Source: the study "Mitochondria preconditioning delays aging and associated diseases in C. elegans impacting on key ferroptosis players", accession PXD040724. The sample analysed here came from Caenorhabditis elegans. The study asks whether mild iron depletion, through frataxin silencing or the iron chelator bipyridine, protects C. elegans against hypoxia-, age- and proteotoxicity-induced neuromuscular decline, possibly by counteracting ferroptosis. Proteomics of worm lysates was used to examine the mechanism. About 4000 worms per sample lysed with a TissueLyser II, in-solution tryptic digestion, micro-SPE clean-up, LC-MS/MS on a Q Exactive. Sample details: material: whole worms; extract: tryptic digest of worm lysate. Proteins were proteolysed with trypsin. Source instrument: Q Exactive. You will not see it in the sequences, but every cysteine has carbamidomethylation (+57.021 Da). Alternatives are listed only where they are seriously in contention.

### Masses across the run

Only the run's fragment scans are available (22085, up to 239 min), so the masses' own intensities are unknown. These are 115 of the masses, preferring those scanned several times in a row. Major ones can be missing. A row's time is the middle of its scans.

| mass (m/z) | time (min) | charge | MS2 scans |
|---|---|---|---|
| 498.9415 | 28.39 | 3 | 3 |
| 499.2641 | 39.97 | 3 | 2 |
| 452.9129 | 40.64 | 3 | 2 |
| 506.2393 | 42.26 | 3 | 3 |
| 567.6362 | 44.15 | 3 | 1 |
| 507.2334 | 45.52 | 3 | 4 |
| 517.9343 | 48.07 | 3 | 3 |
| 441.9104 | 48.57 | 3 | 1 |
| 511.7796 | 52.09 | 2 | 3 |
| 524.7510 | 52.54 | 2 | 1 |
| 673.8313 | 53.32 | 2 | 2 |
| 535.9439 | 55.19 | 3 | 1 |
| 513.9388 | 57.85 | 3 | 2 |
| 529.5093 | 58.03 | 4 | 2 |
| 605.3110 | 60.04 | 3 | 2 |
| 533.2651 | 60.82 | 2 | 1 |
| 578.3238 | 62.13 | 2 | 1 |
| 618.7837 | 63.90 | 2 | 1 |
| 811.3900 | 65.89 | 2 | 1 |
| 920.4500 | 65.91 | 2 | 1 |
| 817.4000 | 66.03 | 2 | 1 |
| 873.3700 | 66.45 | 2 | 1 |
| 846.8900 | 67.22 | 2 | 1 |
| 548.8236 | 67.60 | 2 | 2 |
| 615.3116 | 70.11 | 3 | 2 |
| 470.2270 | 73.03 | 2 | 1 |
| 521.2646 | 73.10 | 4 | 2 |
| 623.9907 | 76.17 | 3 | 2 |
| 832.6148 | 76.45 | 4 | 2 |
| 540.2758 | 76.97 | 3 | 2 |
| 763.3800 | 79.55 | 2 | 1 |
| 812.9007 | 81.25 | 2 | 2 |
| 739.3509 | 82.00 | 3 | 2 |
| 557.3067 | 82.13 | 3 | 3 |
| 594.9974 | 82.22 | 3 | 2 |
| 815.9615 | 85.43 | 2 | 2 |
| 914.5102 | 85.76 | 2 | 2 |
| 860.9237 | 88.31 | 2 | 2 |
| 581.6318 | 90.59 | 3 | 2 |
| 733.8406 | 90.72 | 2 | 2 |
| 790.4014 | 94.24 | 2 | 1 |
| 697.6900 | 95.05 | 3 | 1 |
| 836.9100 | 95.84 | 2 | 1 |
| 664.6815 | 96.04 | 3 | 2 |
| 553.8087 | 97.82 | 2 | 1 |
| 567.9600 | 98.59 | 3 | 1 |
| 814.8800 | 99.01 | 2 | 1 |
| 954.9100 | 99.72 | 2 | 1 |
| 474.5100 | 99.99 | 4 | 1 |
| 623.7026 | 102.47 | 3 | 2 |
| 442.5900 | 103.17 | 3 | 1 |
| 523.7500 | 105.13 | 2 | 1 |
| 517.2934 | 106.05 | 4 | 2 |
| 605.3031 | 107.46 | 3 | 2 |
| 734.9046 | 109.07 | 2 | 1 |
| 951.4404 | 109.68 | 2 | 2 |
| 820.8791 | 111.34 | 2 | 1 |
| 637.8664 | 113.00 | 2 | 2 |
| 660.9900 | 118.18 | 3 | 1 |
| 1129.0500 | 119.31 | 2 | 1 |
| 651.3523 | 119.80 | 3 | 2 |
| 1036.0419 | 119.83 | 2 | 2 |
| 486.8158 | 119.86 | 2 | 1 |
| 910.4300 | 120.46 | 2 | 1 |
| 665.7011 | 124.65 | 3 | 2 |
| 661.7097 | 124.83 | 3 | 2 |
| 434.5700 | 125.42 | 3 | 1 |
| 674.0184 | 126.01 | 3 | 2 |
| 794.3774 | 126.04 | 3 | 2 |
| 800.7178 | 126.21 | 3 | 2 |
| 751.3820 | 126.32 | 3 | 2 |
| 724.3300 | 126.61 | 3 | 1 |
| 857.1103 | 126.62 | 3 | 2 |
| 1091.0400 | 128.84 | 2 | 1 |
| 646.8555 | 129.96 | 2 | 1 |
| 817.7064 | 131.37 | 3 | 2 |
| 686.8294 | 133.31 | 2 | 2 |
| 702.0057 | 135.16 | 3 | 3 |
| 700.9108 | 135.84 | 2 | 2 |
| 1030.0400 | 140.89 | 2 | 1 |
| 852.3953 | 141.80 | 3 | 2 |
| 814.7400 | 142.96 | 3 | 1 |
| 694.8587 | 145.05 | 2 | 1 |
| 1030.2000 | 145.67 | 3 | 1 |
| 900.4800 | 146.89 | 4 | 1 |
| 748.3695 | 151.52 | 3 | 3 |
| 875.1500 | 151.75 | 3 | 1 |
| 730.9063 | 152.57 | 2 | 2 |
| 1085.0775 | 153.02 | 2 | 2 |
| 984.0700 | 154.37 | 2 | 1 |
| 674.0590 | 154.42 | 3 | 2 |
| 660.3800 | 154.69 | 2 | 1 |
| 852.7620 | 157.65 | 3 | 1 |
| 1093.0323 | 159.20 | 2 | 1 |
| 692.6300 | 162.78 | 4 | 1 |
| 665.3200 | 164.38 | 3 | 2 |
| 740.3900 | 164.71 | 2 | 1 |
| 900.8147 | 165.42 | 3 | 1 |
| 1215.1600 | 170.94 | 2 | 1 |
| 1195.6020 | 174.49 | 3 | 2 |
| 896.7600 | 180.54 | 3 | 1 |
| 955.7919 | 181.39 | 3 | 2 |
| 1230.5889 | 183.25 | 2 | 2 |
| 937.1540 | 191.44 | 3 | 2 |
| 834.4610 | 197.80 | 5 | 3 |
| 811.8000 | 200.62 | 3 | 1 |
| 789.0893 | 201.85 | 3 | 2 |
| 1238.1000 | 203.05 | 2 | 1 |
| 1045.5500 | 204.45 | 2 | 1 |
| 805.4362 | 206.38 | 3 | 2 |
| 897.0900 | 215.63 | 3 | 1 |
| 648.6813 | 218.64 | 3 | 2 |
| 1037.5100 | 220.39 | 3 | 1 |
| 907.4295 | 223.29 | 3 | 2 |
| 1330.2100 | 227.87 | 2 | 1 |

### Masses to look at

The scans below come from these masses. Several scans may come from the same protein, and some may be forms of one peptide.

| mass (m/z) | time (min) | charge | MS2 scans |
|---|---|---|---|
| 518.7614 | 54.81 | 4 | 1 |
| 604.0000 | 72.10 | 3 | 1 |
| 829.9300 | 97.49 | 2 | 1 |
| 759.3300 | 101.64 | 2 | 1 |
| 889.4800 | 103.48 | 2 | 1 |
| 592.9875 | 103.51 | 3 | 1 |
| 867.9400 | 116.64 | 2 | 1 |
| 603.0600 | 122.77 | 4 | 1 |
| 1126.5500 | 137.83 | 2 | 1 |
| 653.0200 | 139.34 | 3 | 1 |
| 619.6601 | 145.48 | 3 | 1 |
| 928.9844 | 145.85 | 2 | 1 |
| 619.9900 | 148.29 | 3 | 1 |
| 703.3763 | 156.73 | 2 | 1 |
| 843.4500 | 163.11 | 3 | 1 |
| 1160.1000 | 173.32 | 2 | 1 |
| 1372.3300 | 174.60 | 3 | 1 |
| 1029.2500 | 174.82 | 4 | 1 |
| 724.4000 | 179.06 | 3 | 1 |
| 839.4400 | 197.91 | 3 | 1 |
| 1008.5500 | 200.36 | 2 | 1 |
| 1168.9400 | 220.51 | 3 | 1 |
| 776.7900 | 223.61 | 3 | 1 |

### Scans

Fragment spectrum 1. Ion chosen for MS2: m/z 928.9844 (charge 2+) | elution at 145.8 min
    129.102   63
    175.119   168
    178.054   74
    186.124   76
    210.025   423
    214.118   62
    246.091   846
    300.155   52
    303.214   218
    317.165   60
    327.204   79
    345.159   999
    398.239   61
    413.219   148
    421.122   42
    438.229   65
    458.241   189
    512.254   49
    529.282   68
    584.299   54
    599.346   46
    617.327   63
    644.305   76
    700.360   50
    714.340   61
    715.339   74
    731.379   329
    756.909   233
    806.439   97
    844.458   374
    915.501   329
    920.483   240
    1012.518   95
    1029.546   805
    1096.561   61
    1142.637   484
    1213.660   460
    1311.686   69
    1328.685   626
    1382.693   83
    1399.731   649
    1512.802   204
Peak labels: 175.12 [y1 +R], 303.21 [y2 +K], 617.33 [y5 +NAE], 731.38 [y6 +N], 844.46 [y7 +I], 915.50 [y8 +A], 1029.55 [y9 +N], 1142.64 [y10 +L], 1213.66 [y11 +A], 1328.69 [y12 +D], 1399.73 [y13 +A], 700.36 [y13^2], 1512.80 [y14 +L], 756.91 [y14^2], 806.44 [y15^2 +V], 246.09 [b2 +MN], 345.16 [b3 +V], 458.24 [b4 +L], 529.28 [b5 +A], 644.31 [b6 +D], 715.34 [b7 +A], 714.34 [y6-17], 1012.52 [y9-17], 1311.69 [y12-17], 1382.69 [y13-17], 512.25 [b5-17], 317.17 [a3], 920.48 [p-17^2], 186.12 [NV-28 internal], 214.12 [NV internal], 300.16 [LAD internal], 327.20 [NVL internal], 398.24 [NVLA internal]
Proposed peptides:
#1 MNVLADALNAINNAEKR | 99%

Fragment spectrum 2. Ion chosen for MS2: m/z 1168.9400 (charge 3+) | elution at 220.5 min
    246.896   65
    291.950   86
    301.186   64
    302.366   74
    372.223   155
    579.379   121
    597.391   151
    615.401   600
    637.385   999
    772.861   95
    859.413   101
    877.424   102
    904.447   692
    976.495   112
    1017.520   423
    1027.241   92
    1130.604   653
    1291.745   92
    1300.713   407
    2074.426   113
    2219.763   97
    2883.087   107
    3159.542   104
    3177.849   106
Peak labels: 301.19 [y3 +GPK], 1017.52 [y9], 1130.60 [y10 +L], 1300.71 [y12 +GI], 877.42 [b8], 976.50 [b9 +V], 859.41 [b8-18]
Proposed peptides:
#1 VFDEVSSLVSSNGLNMLINNAGILLPYEVDGPK | 60%
#2 another sequence or form | 40%

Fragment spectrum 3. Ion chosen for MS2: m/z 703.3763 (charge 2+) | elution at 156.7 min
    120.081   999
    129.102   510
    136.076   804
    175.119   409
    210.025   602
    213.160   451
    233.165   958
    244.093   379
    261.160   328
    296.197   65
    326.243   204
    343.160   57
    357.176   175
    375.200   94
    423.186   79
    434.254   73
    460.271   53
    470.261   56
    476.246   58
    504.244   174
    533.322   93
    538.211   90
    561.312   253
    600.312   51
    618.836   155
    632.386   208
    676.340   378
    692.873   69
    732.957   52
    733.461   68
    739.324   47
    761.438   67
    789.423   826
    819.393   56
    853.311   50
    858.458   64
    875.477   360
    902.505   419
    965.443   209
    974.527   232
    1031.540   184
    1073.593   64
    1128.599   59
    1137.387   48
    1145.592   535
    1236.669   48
Peak labels: 175.12 [y1 +R], 460.27 [y3 +VW], 561.31 [y4 +T], 676.34 [y5 +D], 789.42 [y6 +L], 902.51 [y7 +I], 1031.54 [y8 +E], 1145.59 [y9 +N], 261.16 [b2 +FI], 375.20 [b3 +N], 504.24 [b4 +E], 233.17 [a2], 476.25 [a4], 244.09 [NE internal], 357.18 [INE internal], 470.26 [INEI internal], 120.08 [immonium F]
Proposed peptides:
#1 FINEILDTVWR | 99%

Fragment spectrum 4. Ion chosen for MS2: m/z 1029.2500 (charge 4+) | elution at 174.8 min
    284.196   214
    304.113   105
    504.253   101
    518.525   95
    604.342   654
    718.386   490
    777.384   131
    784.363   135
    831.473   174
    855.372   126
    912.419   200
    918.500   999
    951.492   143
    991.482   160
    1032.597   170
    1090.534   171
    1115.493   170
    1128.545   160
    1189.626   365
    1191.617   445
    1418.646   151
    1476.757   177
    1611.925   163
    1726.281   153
Peak labels: 604.34 [y5], 718.39 [y6 +N], 831.47 [y7 +L], 918.50 [y8 +S], 1191.62 [y10 +CI], 284.20 [b3 +GIL], 991.48 [b9], 1090.53 [b10 +V], 1189.63 [b11 +V], 304.11 [STD internal]
Proposed peptides:
#1 GILAYTEDQVVSTDFVSDPHSSIFDAGACISLNPNFVK | 60%
#2 another sequence or form | 40%

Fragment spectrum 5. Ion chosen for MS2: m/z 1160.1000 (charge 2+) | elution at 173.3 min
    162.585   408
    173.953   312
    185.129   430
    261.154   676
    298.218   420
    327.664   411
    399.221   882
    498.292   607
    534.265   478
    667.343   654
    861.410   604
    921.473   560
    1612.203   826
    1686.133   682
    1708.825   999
Peak labels: 261.15 [y2 +NK], 1708.83 [y16], 185.13 [b2 +AL], 399.22 [b4 +VD], 498.29 [b5 +V]
Proposed peptides:
#1 ALVDVLGQVNTSGVDGSWLFNK | 60%
#2 another sequence or form | 40%

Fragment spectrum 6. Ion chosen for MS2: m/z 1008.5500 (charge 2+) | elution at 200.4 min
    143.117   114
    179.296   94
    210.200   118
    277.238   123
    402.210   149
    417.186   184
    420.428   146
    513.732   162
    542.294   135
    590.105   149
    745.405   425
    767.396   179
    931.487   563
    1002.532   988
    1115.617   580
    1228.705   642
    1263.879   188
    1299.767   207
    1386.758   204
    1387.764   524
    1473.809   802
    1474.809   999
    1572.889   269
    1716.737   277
Peak labels: 745.41 [y6], 931.49 [y8 +SV], 1002.53 [y9 +A], 1115.62 [y10 +I], 1228.71 [y11 +L], 1299.77 [y12 +A], 1386.76 [y13 +S], 1473.81 [y14 +S], 1572.89 [y15 +V], 542.29 [b6], 143.12 [a2], 1387.76 [y13 iso1], 1474.81 [y14 iso1]
Proposed peptides:
#1 AVASNVSSALIASVWAALER picked at isotope +1 | 90%

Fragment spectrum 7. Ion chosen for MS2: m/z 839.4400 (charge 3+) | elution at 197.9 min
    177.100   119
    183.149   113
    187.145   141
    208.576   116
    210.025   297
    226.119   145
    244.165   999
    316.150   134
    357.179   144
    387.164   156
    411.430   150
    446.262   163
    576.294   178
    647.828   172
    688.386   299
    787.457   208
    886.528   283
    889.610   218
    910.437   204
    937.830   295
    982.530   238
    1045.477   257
Peak labels: 446.26 [y4], 688.39 [y6 +LE], 787.46 [y7 +V], 886.53 [y8 +V], 1045.48 [b9], 187.15 [a2]
Proposed peptides:
#1 LTNESEEIEIAATDLVVLEELGK picked at isotope +1 | 60%
#2 another sequence or form | 40%

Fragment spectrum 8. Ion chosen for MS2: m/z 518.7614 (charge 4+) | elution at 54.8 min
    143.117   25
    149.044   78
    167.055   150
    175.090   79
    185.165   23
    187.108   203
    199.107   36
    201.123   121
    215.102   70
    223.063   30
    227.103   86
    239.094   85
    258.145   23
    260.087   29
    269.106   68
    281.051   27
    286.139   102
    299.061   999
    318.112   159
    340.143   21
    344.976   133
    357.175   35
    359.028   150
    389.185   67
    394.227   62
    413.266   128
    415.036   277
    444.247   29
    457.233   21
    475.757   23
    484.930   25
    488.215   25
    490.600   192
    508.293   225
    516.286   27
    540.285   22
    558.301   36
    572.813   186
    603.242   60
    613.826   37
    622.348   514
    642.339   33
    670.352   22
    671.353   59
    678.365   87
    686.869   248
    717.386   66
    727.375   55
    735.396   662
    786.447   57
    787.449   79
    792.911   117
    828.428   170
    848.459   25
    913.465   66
Peak labels: 508.29 [y8^2], 572.81 [y9^2 +E], 622.35 [y10^2 +V], 686.87 [y11^2 +E], 735.40 [y12^2 +P], 490.60 [y12^3], 792.91 [y13^2 +D], 828.43 [y14^2 +A], 318.11 [b3 +MAD], 488.22 [b5 +VA], 603.24 [b6 +D], 175.09 [a2], 187.11 [DV-28 internal], 199.11 [PE-28 internal], 215.10 [DV internal], 227.10 [PE internal], 286.14 [ADV internal], 357.18 [ADVA internal]
Proposed peptides:
#1 MADVADPEVESRPQRFPK | 90%

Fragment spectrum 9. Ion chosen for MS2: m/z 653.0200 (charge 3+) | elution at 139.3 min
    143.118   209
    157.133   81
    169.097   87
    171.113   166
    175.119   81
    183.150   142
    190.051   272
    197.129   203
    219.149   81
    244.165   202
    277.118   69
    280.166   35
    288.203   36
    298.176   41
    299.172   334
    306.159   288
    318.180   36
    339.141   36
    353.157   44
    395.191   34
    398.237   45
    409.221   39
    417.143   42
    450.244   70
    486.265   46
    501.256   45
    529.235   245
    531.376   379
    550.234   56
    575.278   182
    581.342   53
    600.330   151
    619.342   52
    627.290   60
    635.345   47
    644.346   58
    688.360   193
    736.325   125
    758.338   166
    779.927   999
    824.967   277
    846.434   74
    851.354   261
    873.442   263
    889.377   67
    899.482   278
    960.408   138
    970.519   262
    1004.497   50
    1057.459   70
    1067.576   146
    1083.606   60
Peak labels: 575.28 [y5], 688.36 [y6 +I], 873.44 [y8 +NA], 501.26 [b4], 600.33 [b5 +V], 899.48 [b8 +LAD], 450.24 [b8^2], 970.52 [b9 +A], 1083.61 [b10 +L], 299.17 [ALN internal]
Proposed peptides:
#1 VRMNVLADALNAINNAEK picked at isotope +1 | 90%

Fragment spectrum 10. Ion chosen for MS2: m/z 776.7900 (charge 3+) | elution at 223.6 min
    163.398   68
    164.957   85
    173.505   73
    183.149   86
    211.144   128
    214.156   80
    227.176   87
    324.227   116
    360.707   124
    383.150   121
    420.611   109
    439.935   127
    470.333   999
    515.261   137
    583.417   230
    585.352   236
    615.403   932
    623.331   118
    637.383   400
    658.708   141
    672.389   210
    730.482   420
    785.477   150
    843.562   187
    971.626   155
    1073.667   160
Peak labels: 470.33 [y4], 583.42 [y5 +L], 730.48 [y6 +F], 843.56 [y7 +I], 971.63 [y8 +Q], 214.16 [a2], 324.23 [LPL internal]
Proposed peptides:
#1 QLETNSVSVAILTQIFLPLIK picked at isotope +1 | 80%
#2 QLETN[Deamidated]SVSVAILTQIFLPLIK | 5%
#3 another sequence or form | 15%
The 1 Da shift has two readings: isotope or deamidation.

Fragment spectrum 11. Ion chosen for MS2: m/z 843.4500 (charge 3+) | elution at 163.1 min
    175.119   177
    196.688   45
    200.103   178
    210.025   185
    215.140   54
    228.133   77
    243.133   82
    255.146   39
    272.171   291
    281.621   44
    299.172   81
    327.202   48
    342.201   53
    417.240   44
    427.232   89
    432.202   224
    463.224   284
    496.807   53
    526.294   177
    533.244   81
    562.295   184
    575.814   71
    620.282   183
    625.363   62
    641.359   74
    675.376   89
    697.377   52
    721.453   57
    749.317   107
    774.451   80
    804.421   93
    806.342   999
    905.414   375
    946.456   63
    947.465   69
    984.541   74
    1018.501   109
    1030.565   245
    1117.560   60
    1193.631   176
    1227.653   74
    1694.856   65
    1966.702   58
Peak labels: no ion series assigned
Proposed peptides: no confident match

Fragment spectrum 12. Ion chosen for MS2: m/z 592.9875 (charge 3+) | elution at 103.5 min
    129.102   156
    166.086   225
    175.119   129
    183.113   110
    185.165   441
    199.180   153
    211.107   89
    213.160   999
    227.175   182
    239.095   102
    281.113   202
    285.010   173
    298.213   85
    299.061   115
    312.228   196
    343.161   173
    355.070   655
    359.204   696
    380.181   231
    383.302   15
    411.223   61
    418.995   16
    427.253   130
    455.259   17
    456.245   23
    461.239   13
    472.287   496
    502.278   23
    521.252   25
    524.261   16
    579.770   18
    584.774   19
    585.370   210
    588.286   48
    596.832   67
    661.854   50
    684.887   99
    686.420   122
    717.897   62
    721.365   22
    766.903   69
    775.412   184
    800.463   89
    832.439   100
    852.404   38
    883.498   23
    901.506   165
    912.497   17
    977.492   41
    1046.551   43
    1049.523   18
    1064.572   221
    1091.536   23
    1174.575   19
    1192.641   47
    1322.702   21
Peak labels: 175.12 [y1 +R], 359.20 [y3 +PS], 472.29 [y4 +L], 585.37 [y5 +L], 686.42 [y6 +T], 800.46 [y7 +N], 901.51 [y8 +T], 1064.57 [y9 +Y], 596.83 [y10^2 +K], 717.90 [y12^2 +LE], 775.41 [y13^2 +D], 832.44 [y14^2 +N], 343.16 [b3 +LND], 456.25 [b4 +L], 977.49 [b8], 1091.54 [b9 +N], 455.26 [y4-17], 883.50 [y8-18], 766.90 [y13-17^2], 211.11 [b2-17], 1174.58 [b10-18], 588.29 [b10-17^2]
Proposed peptides:
#1 LNDLEKYTNTLLPSR | 99%

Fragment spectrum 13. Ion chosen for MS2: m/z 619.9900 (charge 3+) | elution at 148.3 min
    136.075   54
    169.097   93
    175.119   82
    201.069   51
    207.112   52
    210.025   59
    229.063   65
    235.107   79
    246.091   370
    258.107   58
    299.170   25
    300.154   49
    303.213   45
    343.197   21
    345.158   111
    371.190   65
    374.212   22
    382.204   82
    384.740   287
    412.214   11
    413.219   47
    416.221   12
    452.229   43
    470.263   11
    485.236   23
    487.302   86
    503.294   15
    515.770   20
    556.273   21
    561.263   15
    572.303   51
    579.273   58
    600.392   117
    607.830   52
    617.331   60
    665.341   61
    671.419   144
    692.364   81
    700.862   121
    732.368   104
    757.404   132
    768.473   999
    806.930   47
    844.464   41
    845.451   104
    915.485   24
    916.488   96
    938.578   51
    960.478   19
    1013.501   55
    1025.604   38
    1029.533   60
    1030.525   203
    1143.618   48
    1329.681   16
Against scan 1, this peptide measures about 0.99 Da heavier. Recurring here: that scan's b2, b3, y1, y2 and y5. Moved by the same mass: scan 1's y6 to 732.37, y7 to 845.45, y8 to 916.49, y9 to 1030.53, y10 to 1143.62.
Peak labels: 175.12 [y1 +R], 303.21 [y2 +K], 503.29 [y4 +AE], 617.33 [y5 +N], 732.37 [y6 +N[Deamidated]], 845.45 [y7 +I], 916.49 [y8 +A], 1030.53 [y9 +N], 515.77 [y9^2], 1143.62 [y10 +L], 572.30 [y10^2], 607.83 [y11^2 +A], 1329.68 [y12 +D], 665.34 [y12^2], 700.86 [y13^2 +A], 757.40 [y14^2 +L], 806.93 [y15^2 +V], 246.09 [b2 +MN], 345.16 [b3 +V], 1013.50 [b10], 229.06 [b2-17], 258.11 [ADA internal], 299.17 [ALN internal], 300.15 [LAD internal], 371.19 [LADA internal]
Proposed peptides:
#1 MNVLADALNAIN[Deamidated]NAEKR | 90%
#2 MNVLADALNAINN[Deamidated]AEKR | 10%
The site of the modification is ambiguous.

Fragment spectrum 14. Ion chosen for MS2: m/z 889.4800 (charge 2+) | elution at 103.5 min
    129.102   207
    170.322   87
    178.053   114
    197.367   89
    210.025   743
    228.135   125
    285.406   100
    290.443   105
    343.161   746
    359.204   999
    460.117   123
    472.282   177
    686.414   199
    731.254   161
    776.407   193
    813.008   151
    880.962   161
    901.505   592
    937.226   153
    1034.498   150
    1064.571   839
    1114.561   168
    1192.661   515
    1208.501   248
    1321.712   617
Peak labels: 359.20 [y3 +PSR], 472.28 [y4 +L], 686.41 [y6 +TL], 901.51 [y8 +TN], 1064.57 [y9 +Y], 1192.66 [y10 +K], 1321.71 [y11 +E], 228.14 [b2 +LN], 343.16 [b3 +D]
Proposed peptides:
#1 LNDLEKYTNTLLPSR picked at isotope +1 | 99%

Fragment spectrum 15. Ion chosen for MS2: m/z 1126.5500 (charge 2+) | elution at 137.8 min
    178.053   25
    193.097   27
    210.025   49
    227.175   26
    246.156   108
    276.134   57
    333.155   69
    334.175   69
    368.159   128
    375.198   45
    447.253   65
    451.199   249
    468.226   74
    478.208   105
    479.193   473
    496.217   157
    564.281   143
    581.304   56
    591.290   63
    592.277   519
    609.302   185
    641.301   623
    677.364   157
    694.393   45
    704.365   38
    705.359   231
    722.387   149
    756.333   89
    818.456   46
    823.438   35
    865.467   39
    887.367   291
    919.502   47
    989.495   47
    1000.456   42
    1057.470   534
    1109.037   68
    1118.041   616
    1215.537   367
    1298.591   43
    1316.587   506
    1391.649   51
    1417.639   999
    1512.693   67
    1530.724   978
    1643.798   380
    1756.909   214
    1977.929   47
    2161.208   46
Peak labels: 246.16 [y2 +AR], 375.20 [y3 +E], 641.30 [y5 +HE], 756.33 [y6 +D], 887.37 [y7 +M], 1000.46 [y8 +I], 1057.47 [y9 +G], 1215.54 [y11 +SA], 1316.59 [y12 +T], 1417.64 [y13 +T], 1530.72 [y14 +L], 1643.80 [y15 +I], 276.13 [b2 +QF], 333.16 [b3 +G], 496.22 [b4 +Y], 609.30 [b5 +L], 722.39 [b6 +I], 1298.59 [y12-18], 1512.69 [y14-18], 478.21 [b4-18], 479.19 [b4-17], 591.29 [b5-18], 592.28 [b5-17], 705.36 [b6-17], 919.50 [b8-17], 468.23 [a4], 581.30 [a5], 694.39 [a6], 1118.04 [p-17^2], 227.18 [LI internal], 334.18 [GYL internal], 368.16 [FGY internal]
Proposed peptides:
#1 QFGYLILTTSAGIMDHEEAR | 99%

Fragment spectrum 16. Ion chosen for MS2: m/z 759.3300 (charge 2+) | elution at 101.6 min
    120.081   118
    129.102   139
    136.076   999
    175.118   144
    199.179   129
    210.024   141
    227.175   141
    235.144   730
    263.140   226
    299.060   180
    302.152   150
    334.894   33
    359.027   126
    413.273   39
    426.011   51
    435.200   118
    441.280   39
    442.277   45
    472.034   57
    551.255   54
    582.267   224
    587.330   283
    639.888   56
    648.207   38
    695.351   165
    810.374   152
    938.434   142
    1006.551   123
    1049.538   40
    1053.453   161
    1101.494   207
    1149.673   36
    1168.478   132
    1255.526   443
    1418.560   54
Peak labels: 175.12 [y1 +R], 435.20 [y3 +EM], 582.27 [y4 +F], 695.35 [y5 +L], 810.37 [y6 +D], 938.43 [y7 +Q], 1053.45 [y8 +D], 1168.48 [y9 +D], 1255.53 [y10 +S], 1418.56 [y11 +Y], 263.14 [b2 +VY], 235.14 [a2], 120.08 [immonium F], 136.08 [immonium Y]
Proposed peptides:
#1 VYSDDQDLFEMR | 99%

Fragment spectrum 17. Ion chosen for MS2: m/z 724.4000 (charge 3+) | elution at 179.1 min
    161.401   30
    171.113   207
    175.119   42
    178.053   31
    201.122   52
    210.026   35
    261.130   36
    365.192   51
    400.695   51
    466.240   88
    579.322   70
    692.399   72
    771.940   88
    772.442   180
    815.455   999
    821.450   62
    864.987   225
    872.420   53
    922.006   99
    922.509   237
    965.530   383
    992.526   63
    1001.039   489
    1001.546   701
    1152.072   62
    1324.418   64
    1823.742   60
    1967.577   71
Peak labels: 175.12 [y1 +R], 771.94 [y14^2], 815.46 [y15^2 +S], 864.99 [y16^2 +V], 922.01 [y17^2 +N], 965.53 [y18^2 +S], 1001.04 [y19^2 +A], 171.11 [b2 +AV], 992.53 [y19-17^2], 1001.55 [y19^2 iso1]
Proposed peptides:
#1 AVASNVSSALIASVWAALERR | 90%

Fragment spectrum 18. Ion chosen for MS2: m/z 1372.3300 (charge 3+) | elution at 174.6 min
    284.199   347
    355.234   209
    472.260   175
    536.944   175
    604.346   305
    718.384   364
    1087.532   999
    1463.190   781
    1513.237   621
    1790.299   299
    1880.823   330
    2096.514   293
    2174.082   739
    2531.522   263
Peak labels: 604.35 [y5], 718.38 [y6 +N], 2174.08 [y20], 1087.53 [y20^2], 1463.19 [y27^2], 284.20 [b3 +GIL], 355.23 [b4 +A], 1790.30 [y33-17^2]
Proposed peptides:
#1 GILAYTEDQVVSTDFVSDPHSSIFDAGACISLNPNFVK picked at isotope +1 | 55%
#2 another sequence or form | 45%

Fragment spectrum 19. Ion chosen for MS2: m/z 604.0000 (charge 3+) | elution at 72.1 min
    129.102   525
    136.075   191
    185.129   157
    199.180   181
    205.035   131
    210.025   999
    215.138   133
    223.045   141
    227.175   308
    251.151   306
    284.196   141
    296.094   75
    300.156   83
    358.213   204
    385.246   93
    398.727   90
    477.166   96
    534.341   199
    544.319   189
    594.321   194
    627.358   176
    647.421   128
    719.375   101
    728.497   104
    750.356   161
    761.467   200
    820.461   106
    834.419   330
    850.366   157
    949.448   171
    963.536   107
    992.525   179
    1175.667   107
Peak labels: 834.42 [y7], 949.45 [y8 +D], 251.15 [b2 +LH], 534.34 [b5 +VIA], 647.42 [b6 +L], 761.47 [b7 +N], 129.10 [y1-18], 284.20 [VIA internal]
Proposed peptides:
#1 LHVIALNVDDDESIKK picked at isotope +1 | 90%

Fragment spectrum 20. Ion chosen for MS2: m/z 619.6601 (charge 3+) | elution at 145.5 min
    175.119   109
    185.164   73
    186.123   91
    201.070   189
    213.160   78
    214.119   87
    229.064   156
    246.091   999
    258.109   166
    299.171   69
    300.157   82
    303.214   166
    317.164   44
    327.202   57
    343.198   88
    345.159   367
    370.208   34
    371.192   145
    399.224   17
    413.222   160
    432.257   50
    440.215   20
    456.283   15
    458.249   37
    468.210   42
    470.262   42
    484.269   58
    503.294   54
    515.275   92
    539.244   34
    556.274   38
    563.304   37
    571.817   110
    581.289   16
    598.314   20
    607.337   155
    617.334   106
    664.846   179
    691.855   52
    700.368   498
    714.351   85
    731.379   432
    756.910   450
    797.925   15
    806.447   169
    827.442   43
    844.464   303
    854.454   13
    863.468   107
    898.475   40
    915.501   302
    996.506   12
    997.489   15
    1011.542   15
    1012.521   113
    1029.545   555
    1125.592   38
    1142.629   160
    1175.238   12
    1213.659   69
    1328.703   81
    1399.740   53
Same neutral mass as scan 1, in a different charge state and at about the same time. The peaks in common include that scan's y9, y10, y11, y12, y13, y13^2, y14^2 and y15^2.
Peak labels: 175.12 [y1 +R], 303.21 [y2 +K], 432.26 [y3 +E], 503.29 [y4 +A], 617.33 [y5 +N], 731.38 [y6 +N], 844.46 [y7 +I], 915.50 [y8 +A], 1029.55 [y9 +N], 515.28 [y9^2], 1142.63 [y10 +L], 571.82 [y10^2], 1213.66 [y11 +A], 607.34 [y11^2], 1328.70 [y12 +D], 664.85 [y12^2], 1399.74 [y13 +A], 700.37 [y13^2], 756.91 [y14^2 +L], 806.45 [y15^2 +V], 863.47 [y16^2 +N], 246.09 [b2 +MN], 345.16 [b3 +V], 714.35 [y6-17], 827.44 [y7-17], 898.48 [y8-17], 1011.54 [y9-18], 1012.52 [y9-17], 1125.59 [y10-17], 563.30 [y10-17^2], 691.86 [y13-17^2], 797.93 [y15-17^2], 854.45 [y16-18^2], 229.06 [b2-17], 317.16 [a3], 185.16 [VL-28 internal], 186.12 [NV-28 internal], 213.16 [VL internal], 214.12 [NV internal], 258.11 [ADA internal], 299.17 [ALN internal], 300.16 [LAD internal], 327.20 [NVL internal], 370.21 [ALNA internal], 371.19 [LADA internal], 399.22 [VLAD internal]
Proposed peptides:
#1 MNVLADALNAINNAEKR | 99%

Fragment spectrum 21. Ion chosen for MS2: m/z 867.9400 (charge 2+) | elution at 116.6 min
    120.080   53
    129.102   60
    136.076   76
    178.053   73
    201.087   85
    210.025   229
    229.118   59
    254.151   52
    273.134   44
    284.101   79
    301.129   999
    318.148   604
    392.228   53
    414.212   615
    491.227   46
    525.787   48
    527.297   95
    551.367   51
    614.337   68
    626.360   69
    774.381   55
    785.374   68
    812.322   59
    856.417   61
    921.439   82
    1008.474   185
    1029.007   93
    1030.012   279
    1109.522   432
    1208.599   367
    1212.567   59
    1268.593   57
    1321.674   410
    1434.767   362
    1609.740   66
Peak labels: 614.34 [y5], 774.38 [y6 +C], 921.44 [y7 +F], 1008.47 [y8 +S], 1109.52 [y9 +T], 1208.60 [y10 +V], 1321.67 [y11 +L], 1434.77 [y12 +I], 301.13 [b2 +YH], 414.21 [b3 +I], 527.30 [b4 +L], 626.36 [b5 +V], 273.13 [a2], 120.08 [immonium F], 136.08 [immonium Y]
Proposed peptides:
#1 YHILVTSFCPGWVR | 99%

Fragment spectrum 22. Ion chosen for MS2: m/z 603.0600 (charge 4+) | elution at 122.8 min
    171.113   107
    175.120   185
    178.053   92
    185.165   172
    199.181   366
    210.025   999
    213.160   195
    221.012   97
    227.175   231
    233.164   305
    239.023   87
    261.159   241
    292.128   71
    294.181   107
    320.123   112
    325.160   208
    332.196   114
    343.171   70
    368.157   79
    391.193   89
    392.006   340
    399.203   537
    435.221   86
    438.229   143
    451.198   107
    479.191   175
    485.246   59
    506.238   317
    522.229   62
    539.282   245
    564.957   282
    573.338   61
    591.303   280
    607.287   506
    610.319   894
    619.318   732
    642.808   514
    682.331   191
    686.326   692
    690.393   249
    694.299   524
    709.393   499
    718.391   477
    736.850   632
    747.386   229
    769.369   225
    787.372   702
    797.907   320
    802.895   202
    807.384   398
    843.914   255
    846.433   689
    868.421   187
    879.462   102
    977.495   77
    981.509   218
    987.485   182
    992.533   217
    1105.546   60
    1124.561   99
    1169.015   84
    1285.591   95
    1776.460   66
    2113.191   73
Peak labels: 175.12 [y1 +R], 399.20 [y6^2], 522.23 [y8^2 +MD], 607.29 [y10^2 +GI], 642.81 [y11^2 +A], 686.33 [y12^2 +S], 736.85 [y13^2 +T], 787.37 [y14^2 +T], 843.91 [y15^2 +L], 479.19 [b4-17], 368.16 [FGY internal]
Proposed peptides:
#1 QFGYLILTTSAGIMDHEEARR picked at isotope +1 | 80%
#2 Q[Deamidated]FGYLILTTSAGIMDHEEARR | 10%
The 1 Da shift has two readings: isotope or deamidation.

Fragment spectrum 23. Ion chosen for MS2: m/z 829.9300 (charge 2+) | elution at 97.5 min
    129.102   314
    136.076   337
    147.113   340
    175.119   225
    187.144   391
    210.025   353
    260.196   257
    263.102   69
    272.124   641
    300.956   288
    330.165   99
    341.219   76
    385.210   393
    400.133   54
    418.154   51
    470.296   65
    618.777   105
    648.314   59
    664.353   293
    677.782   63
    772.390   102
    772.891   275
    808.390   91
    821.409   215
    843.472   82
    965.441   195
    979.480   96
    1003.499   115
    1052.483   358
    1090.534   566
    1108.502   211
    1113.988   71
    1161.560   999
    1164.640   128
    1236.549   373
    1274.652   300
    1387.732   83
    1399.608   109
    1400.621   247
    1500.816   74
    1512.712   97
Peak labels: 175.12 [y1 +R], 843.47 [y7], 1003.50 [y8 +C], 1090.53 [y9 +S], 1161.56 [y10 +A], 1274.65 [y11 +I], 1387.73 [y12 +L], 272.12 [b3 +DGV], 385.21 [b4 +L], 821.41 [p-17^2]
Proposed peptides:
#1 DGVLIASCQQEALVR | 99%

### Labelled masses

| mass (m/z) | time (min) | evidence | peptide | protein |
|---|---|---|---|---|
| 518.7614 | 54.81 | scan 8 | MADVADPEVESRPQRFPK | C30G12.2 |
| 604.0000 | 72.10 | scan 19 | LHVIALNVDDDESIKK picked at isotope +1 | C30G12.2 |
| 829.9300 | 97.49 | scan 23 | DGVLIASCQQEALVR | C17C3.1 |
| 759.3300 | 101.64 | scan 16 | VYSDDQDLFEMR | C17C3.1 |
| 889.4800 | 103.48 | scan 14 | LNDLEKYTNTLLPSR picked at isotope +1 | rps-15a |
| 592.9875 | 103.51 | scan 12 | LNDLEKYTNTLLPSR | rps-15a |
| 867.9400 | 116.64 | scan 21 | YHILVTSFCPGWVR | C30G12.2 |
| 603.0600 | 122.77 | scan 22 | QFGYLILTTSAGIMDHEEARR picked at isotope +1 (uncertain) | rps-15a |
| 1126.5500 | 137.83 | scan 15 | QFGYLILTTSAGIMDHEEAR | rps-15a |
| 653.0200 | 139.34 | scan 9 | VRMNVLADALNAINNAEK picked at isotope +1 | rps-15a |
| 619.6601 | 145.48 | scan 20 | MNVLADALNAINNAEKR | rps-15a |
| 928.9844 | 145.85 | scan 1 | MNVLADALNAINNAEKR | rps-15a |
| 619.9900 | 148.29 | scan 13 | MNVLADALNAIN[Deamidated]NAEKR (site uncertain) | rps-15a |
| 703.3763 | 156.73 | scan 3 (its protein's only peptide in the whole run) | FINEILDTVWR | sek-1 (rests on one peptide) |
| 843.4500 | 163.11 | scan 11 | unknown | - |
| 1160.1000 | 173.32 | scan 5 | ALVDVLGQVNTSGVDGSWLFNK (uncertain) | lmtr-2, if the peptide is right |
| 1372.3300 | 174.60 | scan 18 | GILAYTEDQVVSTDFVSDPHSSIFDAGACISLNPNFVK picked at isotope +1 (uncertain) | gpd-1, if the peptide is right |
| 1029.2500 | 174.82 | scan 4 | GILAYTEDQVVSTDFVSDPHSSIFDAGACISLNPNFVK (uncertain) | gpd-1, if the peptide is right |
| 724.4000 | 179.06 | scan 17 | AVASNVSSALIASVWAALERR | lmtr-2 |
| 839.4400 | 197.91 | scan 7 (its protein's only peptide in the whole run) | LTNESEEIEIAATDLVVLEELGK picked at isotope +1 (uncertain) | sek-1, if the peptide is right (rests on one peptide) |
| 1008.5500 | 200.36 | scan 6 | AVASNVSSALIASVWAALER picked at isotope +1 | lmtr-2 |
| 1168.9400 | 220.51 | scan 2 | VFDEVSSLVSSNGLNMLINNAGILLPYEVDGPK (uncertain) | C30G12.2, if the peptide is right |
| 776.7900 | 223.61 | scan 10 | QLETNSVSVAILTQIFLPLIK picked at isotope +1 (uncertain) | C30G12.2 |

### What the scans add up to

- Scans 1, 9, 12, 13, 14, 15, 20 and 22: 5 peptides of Ribosomal Protein, Small subunit (rps-15a, O17218). These scans cover residues 2-20 and 83-118 of its 130 residues.
- Scans 6 and 17: 2 peptides of Ragulator complex protein LAMTOR2 homolog (lmtr-2, Q9N2U6). These scans cover residues 41-61 of its 124 residues. Scan 5 may belong here too.
- Scans 8, 10, 19 and 21: 4 peptides of DeHydrogenases, Short chain (C30G12.2, Q09486). These scans cover residues 12-29, 79-94, 136-156 and 219-232 of its 276 residues. Scan 2 may belong here too.
- Scans 16 and 23: 2 peptides of Palmitoyl-CoA hydrolase (C17C3.1, Q9BIA9). These scans cover residues 214-225 and 334-348 of its 357 residues.